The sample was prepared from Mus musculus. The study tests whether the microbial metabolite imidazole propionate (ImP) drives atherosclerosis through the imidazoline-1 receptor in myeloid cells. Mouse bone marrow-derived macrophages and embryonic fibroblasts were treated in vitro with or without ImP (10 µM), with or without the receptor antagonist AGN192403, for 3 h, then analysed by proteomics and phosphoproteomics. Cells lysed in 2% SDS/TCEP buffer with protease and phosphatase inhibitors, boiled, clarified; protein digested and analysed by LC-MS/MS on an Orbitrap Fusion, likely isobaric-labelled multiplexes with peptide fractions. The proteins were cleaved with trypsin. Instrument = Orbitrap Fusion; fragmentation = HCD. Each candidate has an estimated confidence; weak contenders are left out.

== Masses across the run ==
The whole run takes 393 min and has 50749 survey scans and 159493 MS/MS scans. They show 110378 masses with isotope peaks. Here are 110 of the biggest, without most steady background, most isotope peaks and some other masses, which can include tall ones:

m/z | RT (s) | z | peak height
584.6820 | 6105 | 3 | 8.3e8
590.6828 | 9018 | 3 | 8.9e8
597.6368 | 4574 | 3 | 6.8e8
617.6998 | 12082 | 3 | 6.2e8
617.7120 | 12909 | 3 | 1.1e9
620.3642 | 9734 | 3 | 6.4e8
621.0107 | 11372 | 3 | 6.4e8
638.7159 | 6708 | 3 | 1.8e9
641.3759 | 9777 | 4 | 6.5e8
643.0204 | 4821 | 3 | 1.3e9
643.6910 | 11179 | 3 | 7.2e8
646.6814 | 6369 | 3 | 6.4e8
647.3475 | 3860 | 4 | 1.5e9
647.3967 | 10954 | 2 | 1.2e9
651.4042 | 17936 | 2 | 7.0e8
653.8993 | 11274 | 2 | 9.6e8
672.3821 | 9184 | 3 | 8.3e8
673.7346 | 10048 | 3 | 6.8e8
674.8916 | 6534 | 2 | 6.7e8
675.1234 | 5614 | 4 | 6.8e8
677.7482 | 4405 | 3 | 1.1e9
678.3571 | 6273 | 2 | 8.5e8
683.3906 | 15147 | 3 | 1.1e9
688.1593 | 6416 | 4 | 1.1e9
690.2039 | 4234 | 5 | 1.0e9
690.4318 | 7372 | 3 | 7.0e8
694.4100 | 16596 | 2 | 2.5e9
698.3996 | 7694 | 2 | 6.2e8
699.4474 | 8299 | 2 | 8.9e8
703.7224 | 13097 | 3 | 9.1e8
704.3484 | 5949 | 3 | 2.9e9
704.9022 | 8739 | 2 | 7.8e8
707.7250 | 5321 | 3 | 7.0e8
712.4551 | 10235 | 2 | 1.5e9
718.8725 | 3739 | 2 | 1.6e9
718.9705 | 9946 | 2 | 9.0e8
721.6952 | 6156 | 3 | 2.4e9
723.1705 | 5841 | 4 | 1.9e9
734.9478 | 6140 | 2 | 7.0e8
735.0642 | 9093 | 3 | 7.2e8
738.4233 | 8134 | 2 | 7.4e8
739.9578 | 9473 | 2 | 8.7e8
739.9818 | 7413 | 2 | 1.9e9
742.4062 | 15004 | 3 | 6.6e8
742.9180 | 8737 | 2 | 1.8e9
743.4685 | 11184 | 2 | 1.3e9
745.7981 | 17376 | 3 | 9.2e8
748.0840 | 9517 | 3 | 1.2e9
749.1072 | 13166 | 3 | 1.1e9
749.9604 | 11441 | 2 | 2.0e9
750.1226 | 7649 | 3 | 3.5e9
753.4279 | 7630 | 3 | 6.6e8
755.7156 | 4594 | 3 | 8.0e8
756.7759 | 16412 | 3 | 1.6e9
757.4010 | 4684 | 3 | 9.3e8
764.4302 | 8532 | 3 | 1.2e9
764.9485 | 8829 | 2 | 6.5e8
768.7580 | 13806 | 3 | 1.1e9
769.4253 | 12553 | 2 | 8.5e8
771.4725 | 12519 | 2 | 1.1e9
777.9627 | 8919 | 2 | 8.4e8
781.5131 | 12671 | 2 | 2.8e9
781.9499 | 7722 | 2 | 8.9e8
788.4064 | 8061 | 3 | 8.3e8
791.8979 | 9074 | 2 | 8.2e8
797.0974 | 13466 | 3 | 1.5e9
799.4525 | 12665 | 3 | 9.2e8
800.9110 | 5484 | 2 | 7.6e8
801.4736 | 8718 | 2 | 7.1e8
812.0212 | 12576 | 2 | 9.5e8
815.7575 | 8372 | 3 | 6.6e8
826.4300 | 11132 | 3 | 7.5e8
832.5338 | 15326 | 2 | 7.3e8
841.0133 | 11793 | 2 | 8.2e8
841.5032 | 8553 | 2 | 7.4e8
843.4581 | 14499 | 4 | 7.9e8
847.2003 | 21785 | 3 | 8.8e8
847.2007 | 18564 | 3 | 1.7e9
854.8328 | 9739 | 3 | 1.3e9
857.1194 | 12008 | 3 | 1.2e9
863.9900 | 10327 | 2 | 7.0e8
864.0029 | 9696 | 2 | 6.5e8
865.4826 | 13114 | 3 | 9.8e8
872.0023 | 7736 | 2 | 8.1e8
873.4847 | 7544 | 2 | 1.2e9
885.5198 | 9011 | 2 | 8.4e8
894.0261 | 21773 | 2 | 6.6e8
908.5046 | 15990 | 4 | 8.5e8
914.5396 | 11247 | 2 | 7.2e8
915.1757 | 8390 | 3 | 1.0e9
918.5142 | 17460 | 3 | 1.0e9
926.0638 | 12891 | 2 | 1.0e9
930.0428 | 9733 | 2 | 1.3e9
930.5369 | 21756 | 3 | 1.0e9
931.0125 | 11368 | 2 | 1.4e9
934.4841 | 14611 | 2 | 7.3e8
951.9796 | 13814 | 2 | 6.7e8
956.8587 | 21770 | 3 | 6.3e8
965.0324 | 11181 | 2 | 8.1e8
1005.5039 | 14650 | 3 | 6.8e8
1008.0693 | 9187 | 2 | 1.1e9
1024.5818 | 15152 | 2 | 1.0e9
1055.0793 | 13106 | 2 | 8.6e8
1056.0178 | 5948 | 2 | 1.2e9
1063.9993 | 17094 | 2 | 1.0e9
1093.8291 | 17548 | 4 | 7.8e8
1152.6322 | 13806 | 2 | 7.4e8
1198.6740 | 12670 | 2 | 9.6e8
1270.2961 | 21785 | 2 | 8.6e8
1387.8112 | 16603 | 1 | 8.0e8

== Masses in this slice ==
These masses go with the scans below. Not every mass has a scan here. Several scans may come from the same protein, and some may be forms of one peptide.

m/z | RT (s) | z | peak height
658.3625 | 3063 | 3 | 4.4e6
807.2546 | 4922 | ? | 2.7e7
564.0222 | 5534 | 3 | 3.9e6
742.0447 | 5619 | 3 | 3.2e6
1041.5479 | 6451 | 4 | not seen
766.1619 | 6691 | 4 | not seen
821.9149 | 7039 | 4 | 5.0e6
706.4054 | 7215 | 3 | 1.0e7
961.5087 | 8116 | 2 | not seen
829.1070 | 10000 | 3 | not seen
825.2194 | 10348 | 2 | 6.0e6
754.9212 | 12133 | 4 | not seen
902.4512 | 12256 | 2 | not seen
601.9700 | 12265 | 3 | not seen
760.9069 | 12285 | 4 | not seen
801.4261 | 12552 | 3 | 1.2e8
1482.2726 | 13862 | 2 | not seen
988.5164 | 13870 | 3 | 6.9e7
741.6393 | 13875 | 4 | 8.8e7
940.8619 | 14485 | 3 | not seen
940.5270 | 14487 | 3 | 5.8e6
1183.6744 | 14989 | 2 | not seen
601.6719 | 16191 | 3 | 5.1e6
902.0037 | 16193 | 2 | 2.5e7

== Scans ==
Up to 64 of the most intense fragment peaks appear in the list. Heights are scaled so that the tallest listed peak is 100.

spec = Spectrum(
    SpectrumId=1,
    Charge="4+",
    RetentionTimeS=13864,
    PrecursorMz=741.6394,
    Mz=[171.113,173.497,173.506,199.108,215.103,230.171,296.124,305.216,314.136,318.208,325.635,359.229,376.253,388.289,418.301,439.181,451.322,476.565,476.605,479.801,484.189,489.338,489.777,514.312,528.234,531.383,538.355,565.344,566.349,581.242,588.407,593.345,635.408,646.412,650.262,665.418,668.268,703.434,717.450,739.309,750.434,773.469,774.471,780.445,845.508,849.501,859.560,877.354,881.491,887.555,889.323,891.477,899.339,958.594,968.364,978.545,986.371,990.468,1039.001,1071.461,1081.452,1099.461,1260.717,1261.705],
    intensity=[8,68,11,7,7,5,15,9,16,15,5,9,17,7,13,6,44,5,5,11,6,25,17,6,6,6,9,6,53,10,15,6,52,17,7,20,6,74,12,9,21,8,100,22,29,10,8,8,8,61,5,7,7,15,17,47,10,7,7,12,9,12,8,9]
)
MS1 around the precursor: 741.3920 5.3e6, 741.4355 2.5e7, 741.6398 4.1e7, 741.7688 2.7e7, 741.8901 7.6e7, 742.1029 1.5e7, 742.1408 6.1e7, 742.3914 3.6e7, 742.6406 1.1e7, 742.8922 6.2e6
Fragment assignments: 171.113 int. PT-CO | 199.108 int. PT | 215.103 int. VD | 296.124 int. PTD-H2O | 305.216 cleaved tag | 314.136 int. PTD | 376.253 b1 | 451.322 y1 | 484.189 int. PPC[Carbamidomethyl]E | 489.338 b2 | 489.777 y6^2 | 528.234 int. PTDVD | 566.349 y2 | 581.242 int. PPPC[Carbamidomethyl]E | 588.407 b3 | 665.418 y3 | 703.434 b4 | 774.471 b5 | 780.445 y4 | 859.560 a6 | 881.491 y5 | 887.555 b6 | 978.545 y6 | 990.468 y15^2 | 1039.001 y16^2
Best match: [TMTpro]-AIVDALPPPC[Carbamidomethyl]ESAC[Carbamidomethyl]SLPTDVDK[TMTpro]
Match probability: 0.99
From: Inorganic pyrophosphatase (Ppa1, Q9D819)
Probably co-isolated: [TMTpro]-LLDAQLSTGGIVDPSK[TMTpro] (3+, m/z 741.43): 531.383 b2 | 538.355 y2 | 635.408 y3 | 646.412 b3 | 717.450 b4 | 750.434 y4 | 845.508 b5 | 849.501 y5 | 958.594 b6 | 1260.717 b10

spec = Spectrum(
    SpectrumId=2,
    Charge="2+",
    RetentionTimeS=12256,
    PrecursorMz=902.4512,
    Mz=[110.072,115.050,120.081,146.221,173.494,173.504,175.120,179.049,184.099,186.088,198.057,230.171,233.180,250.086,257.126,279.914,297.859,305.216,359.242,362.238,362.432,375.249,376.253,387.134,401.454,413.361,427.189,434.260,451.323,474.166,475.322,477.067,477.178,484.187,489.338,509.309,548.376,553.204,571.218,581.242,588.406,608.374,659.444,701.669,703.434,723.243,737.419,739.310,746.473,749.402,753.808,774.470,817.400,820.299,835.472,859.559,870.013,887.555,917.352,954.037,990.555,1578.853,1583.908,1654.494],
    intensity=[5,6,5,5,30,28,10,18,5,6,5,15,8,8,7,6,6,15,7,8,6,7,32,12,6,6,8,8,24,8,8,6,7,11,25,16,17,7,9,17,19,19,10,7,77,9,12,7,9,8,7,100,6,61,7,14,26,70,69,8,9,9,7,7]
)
Relative to scan 1, this peptide measures about 1159.64 Da lighter. The peaks in common include that scan's b1, b2, b3, b4, b5 and b6.
Fragment assignments: 179.049 y1 | 250.086 y2 | 305.216 cleaved tag | 376.253 b1 | 387.134 int. PC[Carbamidomethyl]E | 474.166 int. PC[Carbamidomethyl]ES | 484.187 int. PPC[Carbamidomethyl]E | 489.338 b2 | 571.218 int. PPC[Carbamidomethyl]ES | 581.242 int. PPPC[Carbamidomethyl]E | 588.406 b3 | 703.434 b4 | 723.243 y6 | 746.473 a5 | 774.470 b5 | 820.299 y7 | 859.559 a6 | 887.555 b6 | 917.352 y8
Best match: [TMTpro]-AIVDALPPPC[Carbamidomethyl]ESAC[Carbamidomethyl]
Match probability: 0.99
From: Inorganic pyrophosphatase (Ppa1, Q9D819)

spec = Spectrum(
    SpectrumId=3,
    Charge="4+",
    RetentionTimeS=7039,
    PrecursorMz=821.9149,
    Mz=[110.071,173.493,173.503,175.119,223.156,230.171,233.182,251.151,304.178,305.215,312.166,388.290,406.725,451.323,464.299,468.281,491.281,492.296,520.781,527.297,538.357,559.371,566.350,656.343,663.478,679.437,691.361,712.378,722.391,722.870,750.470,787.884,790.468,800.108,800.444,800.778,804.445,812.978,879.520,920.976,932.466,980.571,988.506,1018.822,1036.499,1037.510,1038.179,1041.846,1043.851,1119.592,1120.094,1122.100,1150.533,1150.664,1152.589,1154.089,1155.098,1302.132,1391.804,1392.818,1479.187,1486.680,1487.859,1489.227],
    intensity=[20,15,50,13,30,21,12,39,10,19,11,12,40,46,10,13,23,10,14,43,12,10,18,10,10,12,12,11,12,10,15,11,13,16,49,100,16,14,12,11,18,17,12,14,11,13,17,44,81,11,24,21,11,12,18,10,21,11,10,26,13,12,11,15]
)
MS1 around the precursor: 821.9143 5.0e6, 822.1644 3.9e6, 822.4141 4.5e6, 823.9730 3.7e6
Fragment assignments: 175.119 y1 | 305.215 cleaved tag | 312.166 y3-NH3 | 406.725 y7^2 | 491.281 b2 | 520.781 y9^2 | 527.297 y5 | 656.343 y6 | 691.361 b4 | 712.378 y15^3 | 722.870 y12^2 | 804.445 b5 | 920.976 b11^2 | 1037.510 b22^3 | 1150.533 b8 | 1152.589 y17-NH3^2
Best match: [TMTpro]-ADAELC[Carbamidomethyl]ADK[TMTpro]EEQFELDREPTPGR
Match probability: 0.90
From: General transcription factor 3C polypeptide 1 (Gtf3c1, Q8K284)

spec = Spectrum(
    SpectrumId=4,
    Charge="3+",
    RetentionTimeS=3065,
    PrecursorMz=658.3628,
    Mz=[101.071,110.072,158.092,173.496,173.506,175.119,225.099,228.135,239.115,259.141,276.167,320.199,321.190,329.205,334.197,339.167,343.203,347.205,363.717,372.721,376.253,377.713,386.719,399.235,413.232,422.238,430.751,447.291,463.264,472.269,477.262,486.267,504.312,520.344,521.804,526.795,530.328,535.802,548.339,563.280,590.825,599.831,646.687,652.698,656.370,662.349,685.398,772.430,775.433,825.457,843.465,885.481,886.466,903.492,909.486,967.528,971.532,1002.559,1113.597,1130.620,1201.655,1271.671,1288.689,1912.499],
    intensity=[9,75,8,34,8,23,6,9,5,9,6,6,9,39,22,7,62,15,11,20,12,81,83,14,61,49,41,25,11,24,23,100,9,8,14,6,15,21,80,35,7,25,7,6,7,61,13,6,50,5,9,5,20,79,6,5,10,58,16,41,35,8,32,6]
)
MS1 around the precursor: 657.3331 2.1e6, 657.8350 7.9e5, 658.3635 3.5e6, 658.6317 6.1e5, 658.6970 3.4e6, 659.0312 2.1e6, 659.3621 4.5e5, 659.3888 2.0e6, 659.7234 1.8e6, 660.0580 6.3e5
Fragment assignments: 101.071 Q immonium | 110.072 H immonium | 158.092 y1-NH3 | 175.119 y1 | 225.099 int. HS | 228.135 int. QV | 239.115 int. TH | 259.141 y2-NH3 | 276.167 y2 | 334.197 b4-H2O^2 | 343.203 b4^2 | 347.205 y3 | 376.253 b1 | 377.713 b5-H2O^2 | 386.719 b5^2 | 413.232 b6-H2O^2 | 422.238 b6^2 | 447.291 b2 | 477.262 b7-H2O^2 | 486.267 b7^2 | 520.344 a3 | 526.795 b8-H2O^2 | 530.328 b3-H2O | 535.802 b8^2 | 548.339 b3 | 563.280 y5 | 590.825 b9-H2O^2 | 599.831 b9^2 | 656.370 b10^2 | 662.349 y6 | 685.398 b4 | 772.430 b5 | 775.433 y7 | 825.457 b6-H2O | 843.465 b6 | 885.481 y8-H2O | 886.466 y8-NH3 | 903.492 y8 | 971.532 b7 | 1002.559 y9 | 1113.597 y10-NH3 | 1130.620 y10 | 1201.655 y11 | 1271.671 y12-NH3 | 1288.689 y12
Best match: [TMTpro]-AATHSAQVQLVSEATR
Match probability: 0.99
From: UPF0488 protein C8orf33 homolog (Q3U6N9)

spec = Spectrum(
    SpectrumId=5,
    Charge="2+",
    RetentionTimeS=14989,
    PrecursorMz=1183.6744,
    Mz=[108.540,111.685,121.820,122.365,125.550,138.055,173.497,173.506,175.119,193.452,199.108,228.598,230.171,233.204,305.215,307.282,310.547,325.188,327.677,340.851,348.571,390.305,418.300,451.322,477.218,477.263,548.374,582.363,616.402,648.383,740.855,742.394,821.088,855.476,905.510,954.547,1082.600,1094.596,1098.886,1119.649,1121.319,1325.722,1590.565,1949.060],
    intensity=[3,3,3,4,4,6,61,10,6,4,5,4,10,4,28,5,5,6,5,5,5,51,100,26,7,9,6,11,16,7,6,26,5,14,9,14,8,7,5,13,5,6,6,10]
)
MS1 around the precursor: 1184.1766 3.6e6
Fragment assignments: 199.108 int. PT | 305.215 cleaved tag | 325.188 int. PLN | 390.305 a1 | 418.300 b1 | 451.322 y1 | 582.363 y2 | 616.402 b3 | 742.394 y3 | 855.476 y4 | 954.547 y5 | 1082.600 y6 | 1325.722 y9 | 1949.060 y15
Best match: [TMTpro]-IPTPLNTSGVQVIC[Carbamidomethyl]MK[TMTpro]
Match probability: 0.99
From: AP-2 complex subunit mu (Ap2m1, P84091)

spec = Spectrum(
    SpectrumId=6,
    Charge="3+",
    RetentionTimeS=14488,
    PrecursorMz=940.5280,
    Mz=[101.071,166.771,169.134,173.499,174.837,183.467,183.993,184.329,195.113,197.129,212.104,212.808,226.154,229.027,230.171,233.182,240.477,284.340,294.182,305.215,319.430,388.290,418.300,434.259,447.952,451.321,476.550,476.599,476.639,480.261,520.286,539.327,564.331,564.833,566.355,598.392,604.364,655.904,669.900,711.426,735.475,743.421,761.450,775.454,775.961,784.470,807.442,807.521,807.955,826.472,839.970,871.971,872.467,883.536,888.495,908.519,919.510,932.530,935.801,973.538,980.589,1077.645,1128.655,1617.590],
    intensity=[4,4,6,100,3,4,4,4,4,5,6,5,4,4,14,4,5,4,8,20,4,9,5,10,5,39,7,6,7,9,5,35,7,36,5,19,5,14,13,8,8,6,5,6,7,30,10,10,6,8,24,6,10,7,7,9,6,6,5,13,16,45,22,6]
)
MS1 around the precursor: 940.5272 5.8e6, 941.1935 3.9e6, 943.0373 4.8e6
Fragment assignments: 101.071 Q immonium | 294.182 int. PPV | 305.215 cleaved tag | 434.259 b1 | 451.321 y1 | 480.261 int. PPVW | 539.327 y6^2 | 564.833 b4^2 | 598.392 y2 | 669.900 b6^2 | 743.421 b7^2 | 784.470 y3 | 807.442 b8^2 | 871.971 b9^2 | 872.467 b9^2+i | 883.536 y4 | 980.589 y5 | 1077.645 y6 | 1128.655 b4
Best match: [TMTpro]-EFK[TMTpro]DPLM[Oxidation]QEPPVWFK[TMTpro]
Match probability: 0.99
From: Sigma intracellular receptor 2 (Tmem97, Q8VD00)

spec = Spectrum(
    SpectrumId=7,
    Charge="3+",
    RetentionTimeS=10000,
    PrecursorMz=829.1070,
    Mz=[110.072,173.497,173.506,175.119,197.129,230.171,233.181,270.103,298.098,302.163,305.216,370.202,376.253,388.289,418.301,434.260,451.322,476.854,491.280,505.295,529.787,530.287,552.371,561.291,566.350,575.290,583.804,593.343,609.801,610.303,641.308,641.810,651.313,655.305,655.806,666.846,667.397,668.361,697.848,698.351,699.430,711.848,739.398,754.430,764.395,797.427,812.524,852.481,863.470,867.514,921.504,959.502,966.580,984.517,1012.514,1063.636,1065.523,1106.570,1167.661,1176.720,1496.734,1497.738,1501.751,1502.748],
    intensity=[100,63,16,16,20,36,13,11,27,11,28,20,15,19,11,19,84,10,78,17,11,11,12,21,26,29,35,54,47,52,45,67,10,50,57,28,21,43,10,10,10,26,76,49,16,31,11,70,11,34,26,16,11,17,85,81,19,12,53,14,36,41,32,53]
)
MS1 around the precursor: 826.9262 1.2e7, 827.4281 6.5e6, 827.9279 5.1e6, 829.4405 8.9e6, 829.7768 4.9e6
Fragment assignments: 110.072 H immonium | 197.129 int. PV | 270.103 int. C[Carbamidomethyl]H-CO | 298.098 int. C[Carbamidomethyl]H | 305.216 cleaved tag | 434.260 b1 | 451.322 y1 | 505.295 b2 | 566.350 y2 | 575.290 b7^2 | 655.305 b8^2 | 655.806 b8^2+i | 667.397 y3 | 668.361 b3 | 711.848 b9^2 | 739.398 b4 | 754.430 y4 | 852.481 b5 | 867.514 y5 | 966.580 y6 | 984.517 a6 | 1012.514 b6 | 1063.636 y7 | 1176.720 y8
Best match: [TMTpro]-EAYALC[Carbamidomethyl]HC[Carbamidomethyl]LPVLSTDK[TMTpro]
Match probability: 0.99
From: COP9 signalosome complex subunit 6 (Cops6, O88545)
Probably co-isolated: [TMTpro]-ADPEELFTK[TMTpro] (2+, m/z 829.47): 491.280 b2 | 552.371 y2 | 812.524 y4 | 959.502 b6 | 1106.570 b7 | 1167.661 y7

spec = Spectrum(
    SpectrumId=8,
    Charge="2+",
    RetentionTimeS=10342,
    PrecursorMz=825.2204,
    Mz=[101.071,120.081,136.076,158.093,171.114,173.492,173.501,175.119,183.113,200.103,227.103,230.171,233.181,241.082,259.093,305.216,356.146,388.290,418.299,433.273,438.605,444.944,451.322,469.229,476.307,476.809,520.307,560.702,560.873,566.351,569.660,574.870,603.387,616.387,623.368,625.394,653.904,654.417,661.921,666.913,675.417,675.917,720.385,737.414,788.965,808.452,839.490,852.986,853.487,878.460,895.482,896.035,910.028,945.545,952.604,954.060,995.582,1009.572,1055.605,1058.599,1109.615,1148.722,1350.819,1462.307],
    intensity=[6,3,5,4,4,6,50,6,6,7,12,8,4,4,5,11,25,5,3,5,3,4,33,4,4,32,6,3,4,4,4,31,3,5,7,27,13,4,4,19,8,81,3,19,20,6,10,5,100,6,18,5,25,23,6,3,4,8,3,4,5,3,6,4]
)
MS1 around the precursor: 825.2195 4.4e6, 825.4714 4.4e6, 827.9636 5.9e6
Fragment assignments: none
Best match: none found

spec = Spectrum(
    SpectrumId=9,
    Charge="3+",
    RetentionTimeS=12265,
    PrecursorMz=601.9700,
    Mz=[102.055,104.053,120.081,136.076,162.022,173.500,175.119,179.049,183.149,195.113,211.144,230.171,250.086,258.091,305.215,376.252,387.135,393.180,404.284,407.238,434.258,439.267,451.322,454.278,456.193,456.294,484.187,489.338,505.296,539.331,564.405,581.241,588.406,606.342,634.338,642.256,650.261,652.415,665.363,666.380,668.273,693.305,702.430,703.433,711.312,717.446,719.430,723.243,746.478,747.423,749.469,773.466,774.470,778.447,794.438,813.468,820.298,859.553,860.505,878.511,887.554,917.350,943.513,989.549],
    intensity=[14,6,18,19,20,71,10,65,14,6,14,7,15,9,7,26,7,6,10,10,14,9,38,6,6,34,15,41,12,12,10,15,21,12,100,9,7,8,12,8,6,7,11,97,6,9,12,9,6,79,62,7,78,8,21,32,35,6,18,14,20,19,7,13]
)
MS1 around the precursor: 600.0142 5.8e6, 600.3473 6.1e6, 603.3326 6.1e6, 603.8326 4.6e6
Same neutral mass as scan 2, in a different charge state and at about the same time. Recurring here: scan 2's b4, b5, b6, y1, y2, y6, y7 and y8.
Fragment assignments: 102.055 E immonium | 179.049 y1 | 250.086 y2 | 305.215 cleaved tag | 376.252 b1 | 387.135 int. PC[Carbamidomethyl]E | 484.187 int. PPC[Carbamidomethyl]E | 489.338 b2 | 581.241 int. PPPC[Carbamidomethyl]E | 588.406 b3 | 642.256 int. PPC[Carbamidomethyl]ESA | 668.273 int. PPPC[Carbamidomethyl]ES | 703.433 b4 | 723.243 y6 | 746.478 a5 | 774.470 b5 | 820.298 y7 | 887.554 b6 | 917.350 y8
Best match: [TMTpro]-AIVDALPPPC[Carbamidomethyl]ESAC[Carbamidomethyl]
Match probability: 0.99
From: Inorganic pyrophosphatase (Ppa1, Q9D819)

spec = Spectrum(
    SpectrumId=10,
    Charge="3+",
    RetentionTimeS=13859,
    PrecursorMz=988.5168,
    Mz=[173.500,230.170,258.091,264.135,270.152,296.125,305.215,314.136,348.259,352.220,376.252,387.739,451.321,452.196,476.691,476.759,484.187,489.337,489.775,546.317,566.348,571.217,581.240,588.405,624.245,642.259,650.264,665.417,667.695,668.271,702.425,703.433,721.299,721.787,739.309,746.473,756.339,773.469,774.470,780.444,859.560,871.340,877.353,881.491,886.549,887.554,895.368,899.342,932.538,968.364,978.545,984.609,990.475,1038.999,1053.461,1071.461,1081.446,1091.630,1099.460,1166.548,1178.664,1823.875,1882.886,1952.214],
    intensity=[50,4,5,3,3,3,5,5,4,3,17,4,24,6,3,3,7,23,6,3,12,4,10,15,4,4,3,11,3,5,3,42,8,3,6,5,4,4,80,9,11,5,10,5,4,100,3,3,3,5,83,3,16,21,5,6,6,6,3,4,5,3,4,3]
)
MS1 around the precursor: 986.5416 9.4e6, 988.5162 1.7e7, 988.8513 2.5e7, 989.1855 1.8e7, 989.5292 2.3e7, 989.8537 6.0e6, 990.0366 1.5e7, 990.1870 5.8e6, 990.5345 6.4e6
Same neutral mass as scan 1, at another charge and at about the same time. The peaks in common include scan 1's y2, y3, y4, y5, y6, y6^2, y15^2 and y16^2.
Fragment assignments: 258.091 int. PC[Carbamidomethyl] | 296.125 int. PTD-H2O | 305.215 cleaved tag | 314.136 int. PTD | 348.259 a1 | 376.252 b1 | 451.321 y1 | 452.196 int. PPPC[Carbamidomethyl] | 484.187 int. PPC[Carbamidomethyl]E | 489.337 b2 | 489.775 y6^2 | 546.317 y7^2 | 566.348 y2 | 571.217 int. PPC[Carbamidomethyl]ES | 581.240 int. PPPC[Carbamidomethyl]E | 588.405 b3 | 642.259 int. PPC[Carbamidomethyl]ESA | 665.417 y3 | 668.271 int. PPPC[Carbamidomethyl]ES | 703.433 b4 | 746.473 a5 | 774.470 b5 | 780.444 y4 | 859.560 a6 | 881.491 y5 | 887.554 b6 | 978.545 y6 | 984.609 b7 | 990.475 y15^2 | 1038.999 y16^2 | 1091.630 y7 | 1178.664 y8 | 1882.886 y14
Best match: [TMTpro]-AIVDALPPPC[Carbamidomethyl]ESAC[Carbamidomethyl]SLPTDVDK[TMTpro]
Match probability: 0.99
From: Inorganic pyrophosphatase (Ppa1, Q9D819)

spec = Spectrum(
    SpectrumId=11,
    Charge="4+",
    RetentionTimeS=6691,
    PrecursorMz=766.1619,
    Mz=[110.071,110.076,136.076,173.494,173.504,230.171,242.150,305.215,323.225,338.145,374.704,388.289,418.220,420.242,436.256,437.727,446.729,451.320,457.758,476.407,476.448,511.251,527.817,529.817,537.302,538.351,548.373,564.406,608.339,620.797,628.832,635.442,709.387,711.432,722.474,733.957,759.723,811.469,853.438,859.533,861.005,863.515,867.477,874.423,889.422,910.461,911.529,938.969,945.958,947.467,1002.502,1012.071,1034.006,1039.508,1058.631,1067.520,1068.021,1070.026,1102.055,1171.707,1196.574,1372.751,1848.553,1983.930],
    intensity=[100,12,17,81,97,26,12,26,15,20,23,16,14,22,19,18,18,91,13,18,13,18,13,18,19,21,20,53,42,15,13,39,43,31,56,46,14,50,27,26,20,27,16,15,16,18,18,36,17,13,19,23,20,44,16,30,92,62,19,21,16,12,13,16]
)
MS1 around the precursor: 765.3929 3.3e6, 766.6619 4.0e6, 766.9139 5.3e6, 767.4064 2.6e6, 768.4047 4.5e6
Fragment assignments: 110.071 H immonium | 305.215 cleaved tag | 338.145 int. AEH | 436.256 b1 | 451.320 y1 | 529.817 y7^2 | 537.302 b2 | 564.406 y2 | 608.339 b3 | 635.442 y3 | 709.387 b4 | 711.432 y10^2 | 722.474 y4 | 811.469 y12^2 | 853.438 b6 | 859.533 y5 | 861.005 y13^2 | 889.422 b15^2 | 910.461 b7 | 911.529 y14^2 | 945.958 b16^2 | 1002.502 b17^2 | 1012.071 y16^2 | 1039.508 b8 | 1058.631 y7 | 1102.055 b19^2 | 1171.707 y8
Best match: [TMTpro]-MTATGSGENSTVAEHLIAQHSAIK[TMTpro]
Match probability: 0.99
From: COP9 signalosome complex subunit 6 (Cops6, O88545)

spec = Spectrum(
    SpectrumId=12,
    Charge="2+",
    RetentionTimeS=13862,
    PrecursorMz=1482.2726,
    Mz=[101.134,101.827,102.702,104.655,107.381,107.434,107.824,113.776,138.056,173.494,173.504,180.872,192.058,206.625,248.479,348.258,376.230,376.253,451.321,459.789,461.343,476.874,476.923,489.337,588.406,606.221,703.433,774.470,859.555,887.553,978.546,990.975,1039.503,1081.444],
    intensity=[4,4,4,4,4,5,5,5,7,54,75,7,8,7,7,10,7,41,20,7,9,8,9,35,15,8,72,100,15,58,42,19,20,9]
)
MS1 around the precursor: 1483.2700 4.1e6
The same neutral mass as scan 10, at another charge and at about the same time. Shared peaks include that scan's b1, b2, b3, b4, b5, b6, y1 and y6.
Fragment assignments: 348.258 a1 | 376.253 b1 | 451.321 y1 | 461.343 a2 | 489.337 b2 | 588.406 b3 | 703.433 b4 | 774.470 b5 | 859.555 a6 | 887.553 b6 | 978.546 y6
Best match: [TMTpro]-AIVDALPPPC[Carbamidomethyl]ESAC[Carbamidomethyl]SLPTDVDK[TMTpro]
Match probability: 0.90
From: Inorganic pyrophosphatase (Ppa1, Q9D819)

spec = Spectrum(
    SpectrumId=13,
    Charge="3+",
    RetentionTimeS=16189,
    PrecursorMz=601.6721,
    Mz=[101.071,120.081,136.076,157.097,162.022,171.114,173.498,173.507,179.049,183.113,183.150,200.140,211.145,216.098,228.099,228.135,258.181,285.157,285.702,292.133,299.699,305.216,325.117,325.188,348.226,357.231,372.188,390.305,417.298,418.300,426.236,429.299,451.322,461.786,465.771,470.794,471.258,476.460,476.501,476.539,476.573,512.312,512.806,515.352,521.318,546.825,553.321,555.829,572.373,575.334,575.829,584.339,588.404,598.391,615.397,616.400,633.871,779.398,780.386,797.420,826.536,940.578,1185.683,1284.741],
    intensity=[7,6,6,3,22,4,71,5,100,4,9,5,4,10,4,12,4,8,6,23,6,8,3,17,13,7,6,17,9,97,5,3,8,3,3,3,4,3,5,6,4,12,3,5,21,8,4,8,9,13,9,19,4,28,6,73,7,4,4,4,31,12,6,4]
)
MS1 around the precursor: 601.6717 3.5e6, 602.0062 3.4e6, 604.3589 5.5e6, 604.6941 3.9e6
Relative to scan 5, this peptide measures about 563.34 Da lighter. Recurring here: scan 5's b1 and b3. Shifted by that mass: scan 5's y3 to 179.049 (y1 here), y4 to 292.133 (y2 here).
Fragment assignments: 101.071 Q immonium | 157.097 int. GV | 179.049 y1 | 183.150 int. PL-CO | 200.140 int. LN-CO | 211.145 int. PL | 216.098 int. NT | 228.135 int. LN | 285.157 int. GVQ | 292.133 y2 | 305.216 cleaved tag | 325.188 int. PLN | 372.188 int. SGVQ | 390.305 a1 | 418.300 b1 | 426.236 int. TPLN | 515.352 b2 | 588.404 a3 | 598.391 b3-H2O | 616.400 b3 | 826.536 b5 | 940.578 b6 | 1185.683 b9 | 1284.741 b10
Best match: [TMTpro]-IPTPLNTSGVQVIC[Carbamidomethyl]
Match probability: 0.99
From: AP-2 complex subunit mu (Ap2m1, P84091)

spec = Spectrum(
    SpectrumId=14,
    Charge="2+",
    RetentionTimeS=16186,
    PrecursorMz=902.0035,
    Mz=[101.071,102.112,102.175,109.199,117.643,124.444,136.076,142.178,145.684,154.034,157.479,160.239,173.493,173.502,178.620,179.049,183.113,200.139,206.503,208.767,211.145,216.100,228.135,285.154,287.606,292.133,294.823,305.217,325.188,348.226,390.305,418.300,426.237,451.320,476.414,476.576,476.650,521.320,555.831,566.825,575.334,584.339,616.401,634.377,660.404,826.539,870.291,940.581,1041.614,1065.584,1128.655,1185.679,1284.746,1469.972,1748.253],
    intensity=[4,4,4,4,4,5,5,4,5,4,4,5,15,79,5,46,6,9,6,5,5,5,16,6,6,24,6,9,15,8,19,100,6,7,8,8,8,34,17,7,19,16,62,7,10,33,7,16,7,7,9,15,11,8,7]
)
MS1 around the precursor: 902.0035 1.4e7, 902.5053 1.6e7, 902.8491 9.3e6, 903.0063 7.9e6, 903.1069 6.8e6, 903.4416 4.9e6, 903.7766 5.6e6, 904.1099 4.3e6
Same neutral mass as scan 13, at another charge and at about the same time. The peaks in common include scan 13's b1, b3, b5, b6, b9, b10, y1 and y2.
Fragment assignments: 101.071 Q immonium | 179.049 y1 | 200.139 int. LN-CO | 211.145 int. PL | 216.100 int. NT | 228.135 int. LN | 285.154 int. GVQ | 292.133 y2 | 305.217 cleaved tag | 325.188 int. PLN | 390.305 a1 | 418.300 b1 | 426.237 int. TPLN | 616.401 b3 | 826.539 b5 | 940.581 b6 | 1128.655 b8 | 1185.679 b9 | 1284.746 b10
Best match: [TMTpro]-IPTPLNTSGVQVIC[Carbamidomethyl]
Match probability: 0.99
From: AP-2 complex subunit mu (Ap2m1, P84091)

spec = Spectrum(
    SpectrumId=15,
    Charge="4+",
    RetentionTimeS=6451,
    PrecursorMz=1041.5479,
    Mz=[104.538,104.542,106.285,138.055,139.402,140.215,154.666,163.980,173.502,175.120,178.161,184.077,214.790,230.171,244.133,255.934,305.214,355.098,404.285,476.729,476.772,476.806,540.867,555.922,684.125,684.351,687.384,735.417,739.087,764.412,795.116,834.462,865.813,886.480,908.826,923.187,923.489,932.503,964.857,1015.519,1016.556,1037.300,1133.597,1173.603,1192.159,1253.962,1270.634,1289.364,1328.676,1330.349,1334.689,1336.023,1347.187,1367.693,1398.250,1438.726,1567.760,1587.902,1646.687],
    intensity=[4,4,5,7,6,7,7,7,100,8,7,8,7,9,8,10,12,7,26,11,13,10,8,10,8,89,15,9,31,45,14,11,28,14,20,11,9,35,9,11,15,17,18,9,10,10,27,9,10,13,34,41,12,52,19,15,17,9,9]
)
Fragment assignments: 175.120 y1 | 305.214 cleaved tag | 404.285 b1 | 684.351 y13^2 | 687.384 y6 | 735.417 b9^2 | 739.087 b13^3 | 764.412 b5 | 795.116 b15^3 | 865.813 b17^3 | 886.480 y8 | 908.826 b18^3 | 932.503 b19^3 | 964.857 b20^3 | 1015.519 y9 | 1133.597 y27^3 | 1173.603 y11 | 1192.159 b15^2 | 1270.634 y12 | 1347.187 y23^2 | 1367.693 y13 | 1398.250 b19^2 | 1438.726 y14 | 1567.760 y15
Best match: [TMTpro]-VSGTN[Deamidated]GSEK[TMTpro]PSEK[TMTpro]PAPDEAPPSAEAQAEQLAR at M+1
Match probability: 0.90
From: UPF0488 protein C8orf33 homolog (Q3U6N9)

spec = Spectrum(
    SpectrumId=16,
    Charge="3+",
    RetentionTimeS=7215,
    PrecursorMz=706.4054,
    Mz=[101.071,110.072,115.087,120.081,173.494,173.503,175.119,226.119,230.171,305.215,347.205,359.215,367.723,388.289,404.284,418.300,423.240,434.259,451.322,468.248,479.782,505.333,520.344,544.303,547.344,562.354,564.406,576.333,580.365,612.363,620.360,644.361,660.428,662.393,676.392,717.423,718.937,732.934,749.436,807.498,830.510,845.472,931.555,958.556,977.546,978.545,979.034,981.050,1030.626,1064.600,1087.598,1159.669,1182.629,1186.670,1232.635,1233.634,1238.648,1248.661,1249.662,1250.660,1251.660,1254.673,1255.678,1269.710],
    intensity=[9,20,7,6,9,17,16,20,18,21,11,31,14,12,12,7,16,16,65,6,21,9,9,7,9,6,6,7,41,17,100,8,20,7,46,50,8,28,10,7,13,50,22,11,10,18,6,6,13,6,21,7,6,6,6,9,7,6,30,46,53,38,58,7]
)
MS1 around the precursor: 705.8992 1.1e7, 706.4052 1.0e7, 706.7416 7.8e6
Fragment assignments: 101.071 Q immonium | 110.072 H immonium | 226.119 int. PQ | 305.215 cleaved tag | 359.215 y3^2 | 404.284 b1 | 451.322 y1 | 468.248 int. PQLE | 505.333 b2 | 562.354 y2-H2O | 580.365 y2 | 620.360 b3 | 749.436 y10^2 | 830.510 y4 | 845.472 b5 | 931.555 y5 | 958.556 b6 | 1030.626 y6 | 1087.598 b7 | 1159.669 y7 | 1186.670 b8 | 1269.710 b9-H2O
Best match: [TMTpro]-VTDPQLEVTLHEK[TMTpro]
Match probability: 0.99
From: Platelet-derived growth factor receptor beta (Pdgfrb, P05622)
Probably co-isolated: [TMTpro]-ELIFQETAR (2+, m/z 705.90): 175.119 y1 | 347.205 y3 | 547.344 b2 | 660.428 b3 | 807.498 b4 | 977.546 y8 | 1064.600 b6

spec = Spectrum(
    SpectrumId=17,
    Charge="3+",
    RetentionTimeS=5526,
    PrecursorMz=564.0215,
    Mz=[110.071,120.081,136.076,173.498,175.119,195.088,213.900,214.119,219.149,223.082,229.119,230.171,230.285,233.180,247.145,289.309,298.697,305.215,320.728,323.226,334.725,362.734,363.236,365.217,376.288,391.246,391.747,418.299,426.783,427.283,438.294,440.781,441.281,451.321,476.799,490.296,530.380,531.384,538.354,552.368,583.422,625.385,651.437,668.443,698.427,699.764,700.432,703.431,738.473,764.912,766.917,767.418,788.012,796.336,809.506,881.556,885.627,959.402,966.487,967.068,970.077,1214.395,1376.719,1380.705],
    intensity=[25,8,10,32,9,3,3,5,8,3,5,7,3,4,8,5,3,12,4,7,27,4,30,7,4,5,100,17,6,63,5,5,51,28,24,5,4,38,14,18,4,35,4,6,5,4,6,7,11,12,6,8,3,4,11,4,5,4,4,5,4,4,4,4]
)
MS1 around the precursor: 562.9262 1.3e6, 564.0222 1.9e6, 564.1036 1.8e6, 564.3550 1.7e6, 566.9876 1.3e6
Fragment assignments: 110.071 H immonium | 195.088 int. HG | 214.119 int. GGV | 305.215 cleaved tag | 334.725 b3^2 | 363.236 b4^2 | 391.747 b5^2 | 418.299 b1 | 441.281 b6^2 | 451.321 y1 | 476.799 b7^2 | 531.384 b2 | 538.354 y2 | 625.385 y3 | 668.443 b3 | 738.473 y4 | 809.506 y5 | 881.556 b6
Best match: [TMTpro]-LLHGGVAISSK[TMTpro]
Match probability: 0.99
From: Phosphatidylinositol 4-kinase beta (Pi4kb, Q8BKC8)

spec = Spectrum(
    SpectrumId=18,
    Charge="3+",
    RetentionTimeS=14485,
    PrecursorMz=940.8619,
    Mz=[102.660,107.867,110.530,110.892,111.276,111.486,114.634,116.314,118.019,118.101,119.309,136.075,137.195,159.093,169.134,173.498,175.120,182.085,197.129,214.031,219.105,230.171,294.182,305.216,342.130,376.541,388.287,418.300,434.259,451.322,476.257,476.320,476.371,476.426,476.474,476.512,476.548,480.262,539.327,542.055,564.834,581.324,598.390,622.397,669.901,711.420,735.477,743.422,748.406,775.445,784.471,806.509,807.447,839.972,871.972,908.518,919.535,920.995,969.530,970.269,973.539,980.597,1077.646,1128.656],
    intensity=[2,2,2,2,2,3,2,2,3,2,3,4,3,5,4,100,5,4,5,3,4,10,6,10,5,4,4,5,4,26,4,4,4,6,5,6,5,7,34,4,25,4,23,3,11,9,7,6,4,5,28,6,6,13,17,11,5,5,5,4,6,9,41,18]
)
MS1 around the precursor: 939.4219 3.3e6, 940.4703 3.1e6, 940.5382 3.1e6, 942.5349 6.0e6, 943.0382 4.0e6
Fragment assignments: 159.093 W immonium | 169.134 int. PV-CO | 197.129 int. PV | 294.182 int. PPV | 305.216 cleaved tag | 434.259 b1 | 451.322 y1 | 480.262 int. PPVW | 539.327 y6^2 | 564.834 b4^2 | 581.324 b2 | 598.390 y2 | 669.901 b6^2 | 743.422 b7^2 | 784.471 y3 | 807.447 b8^2 | 871.972 b9^2 | 980.597 y5 | 1077.646 y6 | 1128.656 b4
Best match: [TMTpro]-EFK[TMTpro]DPLM[Oxidation]QEPPVWFK[TMTpro] at M+1
Match probability: 0.99
From: Sigma intracellular receptor 2 (Tmem97, Q8VD00)

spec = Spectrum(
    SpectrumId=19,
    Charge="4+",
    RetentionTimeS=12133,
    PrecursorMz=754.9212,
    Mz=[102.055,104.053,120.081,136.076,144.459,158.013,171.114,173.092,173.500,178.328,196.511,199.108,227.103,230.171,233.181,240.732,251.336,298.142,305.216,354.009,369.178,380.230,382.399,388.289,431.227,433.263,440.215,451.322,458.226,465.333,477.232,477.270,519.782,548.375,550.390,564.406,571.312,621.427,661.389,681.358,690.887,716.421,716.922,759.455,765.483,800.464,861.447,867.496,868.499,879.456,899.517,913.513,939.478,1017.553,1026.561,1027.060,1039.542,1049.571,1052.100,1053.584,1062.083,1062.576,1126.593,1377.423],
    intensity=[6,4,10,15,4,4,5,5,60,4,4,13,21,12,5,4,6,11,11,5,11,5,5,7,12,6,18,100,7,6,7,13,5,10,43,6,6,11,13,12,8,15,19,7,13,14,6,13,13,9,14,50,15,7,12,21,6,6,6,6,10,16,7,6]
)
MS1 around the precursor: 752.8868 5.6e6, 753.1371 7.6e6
Fragment assignments: 102.055 E immonium | 120.081 F immonium | 171.114 int. LG | 199.108 int. PT | 227.103 int. PE | 298.142 int. APE | 305.216 cleaved tag | 451.322 y1 | 477.270 b2 | 550.390 y2 | 621.427 y3 | 681.358 b4 | 716.421 b11^2 | 716.922 b11^2+i | 765.483 y5 | 800.464 b13^2 | 861.447 b6-H2O | 879.456 b6 | 913.513 b15^2 | 1017.553 b17-H2O^2 | 1026.561 b17^2 | 1027.060 b17^2+i | 1049.571 b8 | 1062.083 b18^2 | 1062.576 b18^2+i | 1126.593 b19^2
Best match: [TMTpro]-GDFGPTLGLLRPAPEPEAEGSAVK[TMTpro]
Match probability: 0.99
From: Myocyte-specific enhancer factor 2D (Mef2d, Q63943)

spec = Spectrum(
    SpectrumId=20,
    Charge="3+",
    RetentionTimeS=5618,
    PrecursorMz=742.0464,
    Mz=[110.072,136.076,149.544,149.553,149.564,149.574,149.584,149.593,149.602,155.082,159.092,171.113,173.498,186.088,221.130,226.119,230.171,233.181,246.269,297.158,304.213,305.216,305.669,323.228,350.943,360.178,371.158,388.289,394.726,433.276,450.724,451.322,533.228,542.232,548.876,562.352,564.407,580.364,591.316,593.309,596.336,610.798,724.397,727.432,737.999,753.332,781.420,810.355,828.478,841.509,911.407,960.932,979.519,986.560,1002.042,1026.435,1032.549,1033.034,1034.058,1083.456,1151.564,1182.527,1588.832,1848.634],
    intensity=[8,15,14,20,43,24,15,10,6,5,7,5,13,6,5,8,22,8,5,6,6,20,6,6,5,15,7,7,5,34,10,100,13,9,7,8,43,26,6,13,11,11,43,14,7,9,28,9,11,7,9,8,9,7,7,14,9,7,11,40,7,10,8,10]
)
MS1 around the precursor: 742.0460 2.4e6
Fragment assignments: 136.076 Y immonium | 305.216 cleaved tag | 371.158 int. PTGD | 433.276 b1 | 451.322 y1 | 562.352 y2-H2O | 580.364 y2 | 596.336 b2 | 724.397 b3 | 727.432 y3 | 781.420 b4 | 828.478 y4 | 979.519 b6 | 986.560 y6 | 1151.564 b8
Best match: [TMTpro]-QYQGPTGDSSATFEK[TMTpro]
Match probability: 0.90
From: Neutral amino acid transporter B(0) (Slc1a5, P51912)
Probably co-isolated: [TMTpro]-QC[Carbamidomethyl]C[Carbamidomethyl]GTDGVEANYIK[TMTpro] (3+, m/z 741.70): 564.407 y2 | 593.309 b2 | 753.332 b3 | 810.355 b4 | 841.509 y4 | 911.407 b5 | 1026.435 b6 | 1083.456 b7 | 1182.527 b8

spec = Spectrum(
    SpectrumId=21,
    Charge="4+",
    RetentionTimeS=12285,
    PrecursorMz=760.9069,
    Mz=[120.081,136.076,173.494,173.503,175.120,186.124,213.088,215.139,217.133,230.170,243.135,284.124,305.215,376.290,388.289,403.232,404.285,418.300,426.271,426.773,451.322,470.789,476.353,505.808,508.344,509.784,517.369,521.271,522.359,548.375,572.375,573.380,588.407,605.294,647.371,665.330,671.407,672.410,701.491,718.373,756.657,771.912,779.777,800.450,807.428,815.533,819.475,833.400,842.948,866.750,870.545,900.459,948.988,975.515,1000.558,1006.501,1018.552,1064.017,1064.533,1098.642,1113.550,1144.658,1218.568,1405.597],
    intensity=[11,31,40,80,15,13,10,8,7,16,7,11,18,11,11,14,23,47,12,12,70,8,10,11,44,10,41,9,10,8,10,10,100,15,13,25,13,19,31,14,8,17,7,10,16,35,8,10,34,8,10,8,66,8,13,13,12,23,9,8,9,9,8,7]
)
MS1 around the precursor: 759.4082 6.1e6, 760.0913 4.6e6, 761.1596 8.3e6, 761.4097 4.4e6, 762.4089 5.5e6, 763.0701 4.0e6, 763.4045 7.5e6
Fragment assignments: 136.076 Y immonium | 175.120 y1 | 213.088 int. DP | 284.124 int. PDA | 305.215 cleaved tag | 376.290 a1 | 403.232 y3 | 404.285 b1 | 517.369 b2 | 588.407 b3 | 605.294 y5 | 701.491 b4 | 718.373 y6 | 756.657 p-NH3^4 | 771.912 y10^2 | 807.428 y11^2 | 815.533 b5 | 833.400 y7 | 842.948 y12^2 | 900.459 y13^2 | 948.988 y14^2 | 1006.501 y15^2 | 1064.017 y16^2 | 1113.550 y17^2 | 1144.658 b8
Best match: [TMTpro]-VIAINVDDPDAANYK[TMTpro]DISDVER
Match probability: 0.99
From: Inorganic pyrophosphatase (Ppa1, Q9D819)

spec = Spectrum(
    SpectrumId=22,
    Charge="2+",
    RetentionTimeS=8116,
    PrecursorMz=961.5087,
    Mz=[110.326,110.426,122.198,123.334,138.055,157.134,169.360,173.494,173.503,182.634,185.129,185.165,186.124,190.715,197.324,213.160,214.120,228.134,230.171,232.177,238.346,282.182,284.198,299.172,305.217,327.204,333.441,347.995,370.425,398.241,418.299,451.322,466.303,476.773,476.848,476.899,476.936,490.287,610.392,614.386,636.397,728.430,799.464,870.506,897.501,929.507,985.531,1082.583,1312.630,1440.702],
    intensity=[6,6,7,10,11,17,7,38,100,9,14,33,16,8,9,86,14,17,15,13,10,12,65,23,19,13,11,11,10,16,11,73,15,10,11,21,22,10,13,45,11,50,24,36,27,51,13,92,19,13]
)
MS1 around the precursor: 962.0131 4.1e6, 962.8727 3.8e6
Fragment assignments: 157.134 int. IA-CO | 185.129 int. IA | 185.165 a2 | 186.124 int. NV-CO | 213.160 b2 | 214.120 int. NV | 228.134 int. IN | 284.198 b3 | 299.172 int. AIN | 305.217 cleaved tag | 327.204 int. INV | 398.241 int. AINV | 451.322 y1 | 610.392 b6 | 614.386 y2 | 728.430 y3 | 799.464 y4 | 870.506 y5 | 985.531 y6 | 1082.583 y7 | 1312.630 y9
Best match: VIAINVDDPDAANYK[TMTpro]
Match probability: 0.99
From: Inorganic pyrophosphatase (Ppa1, Q9D819)

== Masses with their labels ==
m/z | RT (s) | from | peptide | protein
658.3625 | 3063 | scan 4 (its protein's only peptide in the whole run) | [TMTpro]-AATHSAQVQLVSEATR | UPF0488 protein C8orf33 homolog (Q3U6N9) (rests on one peptide)
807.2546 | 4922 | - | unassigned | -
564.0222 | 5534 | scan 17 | [TMTpro]-LLHGGVAISSK[TMTpro] | Pi4kb
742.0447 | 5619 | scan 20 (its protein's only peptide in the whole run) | [TMTpro]-QYQGPTGDSSATFEK[TMTpro] | Slc1a5 (rests on one peptide)
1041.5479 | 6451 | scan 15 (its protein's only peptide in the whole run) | [TMTpro]-VSGTN[Deamidated]GSEK[TMTpro]PSEK[TMTpro]PAPDEAPPSAEAQAEQLAR at M+1 | UPF0488 protein C8orf33 homolog (Q3U6N9) (rests on one peptide)
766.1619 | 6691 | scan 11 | [TMTpro]-MTATGSGENSTVAEHLIAQHSAIK[TMTpro] | Cops6
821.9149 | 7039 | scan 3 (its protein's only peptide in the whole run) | [TMTpro]-ADAELC[Carbamidomethyl]ADK[TMTpro]EEQFELDREPTPGR | Gtf3c1 (rests on one peptide)
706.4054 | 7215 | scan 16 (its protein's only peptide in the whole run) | [TMTpro]-VTDPQLEVTLHEK[TMTpro] | Pdgfrb (rests on one peptide)
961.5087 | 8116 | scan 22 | VIAINVDDPDAANYK[TMTpro] | Ppa1
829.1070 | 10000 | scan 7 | [TMTpro]-EAYALC[Carbamidomethyl]HC[Carbamidomethyl]LPVLSTDK[TMTpro] | Cops6
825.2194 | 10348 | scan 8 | unassigned | -
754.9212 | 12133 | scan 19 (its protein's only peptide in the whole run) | [TMTpro]-GDFGPTLGLLRPAPEPEAEGSAVK[TMTpro] | Mef2d (rests on one peptide)
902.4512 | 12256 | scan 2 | [TMTpro]-AIVDALPPPC[Carbamidomethyl]ESAC[Carbamidomethyl] | Ppa1
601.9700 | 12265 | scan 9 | [TMTpro]-AIVDALPPPC[Carbamidomethyl]ESAC[Carbamidomethyl] | Ppa1
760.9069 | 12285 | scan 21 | [TMTpro]-VIAINVDDPDAANYK[TMTpro]DISDVER | Ppa1
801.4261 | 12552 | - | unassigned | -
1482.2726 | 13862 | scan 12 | [TMTpro]-AIVDALPPPC[Carbamidomethyl]ESAC[Carbamidomethyl]SLPTDVDK[TMTpro] | Ppa1
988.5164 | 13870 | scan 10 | [TMTpro]-AIVDALPPPC[Carbamidomethyl]ESAC[Carbamidomethyl]SLPTDVDK[TMTpro] | Ppa1
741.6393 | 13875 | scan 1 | [TMTpro]-AIVDALPPPC[Carbamidomethyl]ESAC[Carbamidomethyl]SLPTDVDK[TMTpro] | Ppa1
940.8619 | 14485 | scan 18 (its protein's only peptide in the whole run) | [TMTpro]-EFK[TMTpro]DPLM[Oxidation]QEPPVWFK[TMTpro] at M+1 | Tmem97 (rests on one peptide)
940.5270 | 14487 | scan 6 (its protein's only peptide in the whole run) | [TMTpro]-EFK[TMTpro]DPLM[Oxidation]QEPPVWFK[TMTpro] | Tmem97 (rests on one peptide)
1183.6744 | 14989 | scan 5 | [TMTpro]-IPTPLNTSGVQVIC[Carbamidomethyl]MK[TMTpro] | Ap2m1
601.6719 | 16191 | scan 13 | [TMTpro]-IPTPLNTSGVQVIC[Carbamidomethyl] | Ap2m1
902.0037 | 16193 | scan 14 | [TMTpro]-IPTPLNTSGVQVIC[Carbamidomethyl] | Ap2m1

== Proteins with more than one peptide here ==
- Scans 1, 2, 9, 10, 12, 21 and 22: 4 peptides of Inorganic pyrophosphatase (Ppa1, Q9D819). These scans cover residues 156-177 and 261-282 of its 289 residues.
- Scans 4 and 15: 2 peptides of UPF0488 protein C8orf33 homolog (Q3U6N9). These scans cover residues 74-105 and 176-191 of its 222 residues.
- Scans 5, 13 and 14: 2 peptides of AP-2 complex subunit mu (Ap2m1, P84091). These scans cover residues 324-339 of its 435 residues.
- Scans 7 and 11: 2 peptides of COP9 signalosome complex subunit 6 (Cops6, O88545). These scans cover residues 203-226 and 256-271 of its 324 residues.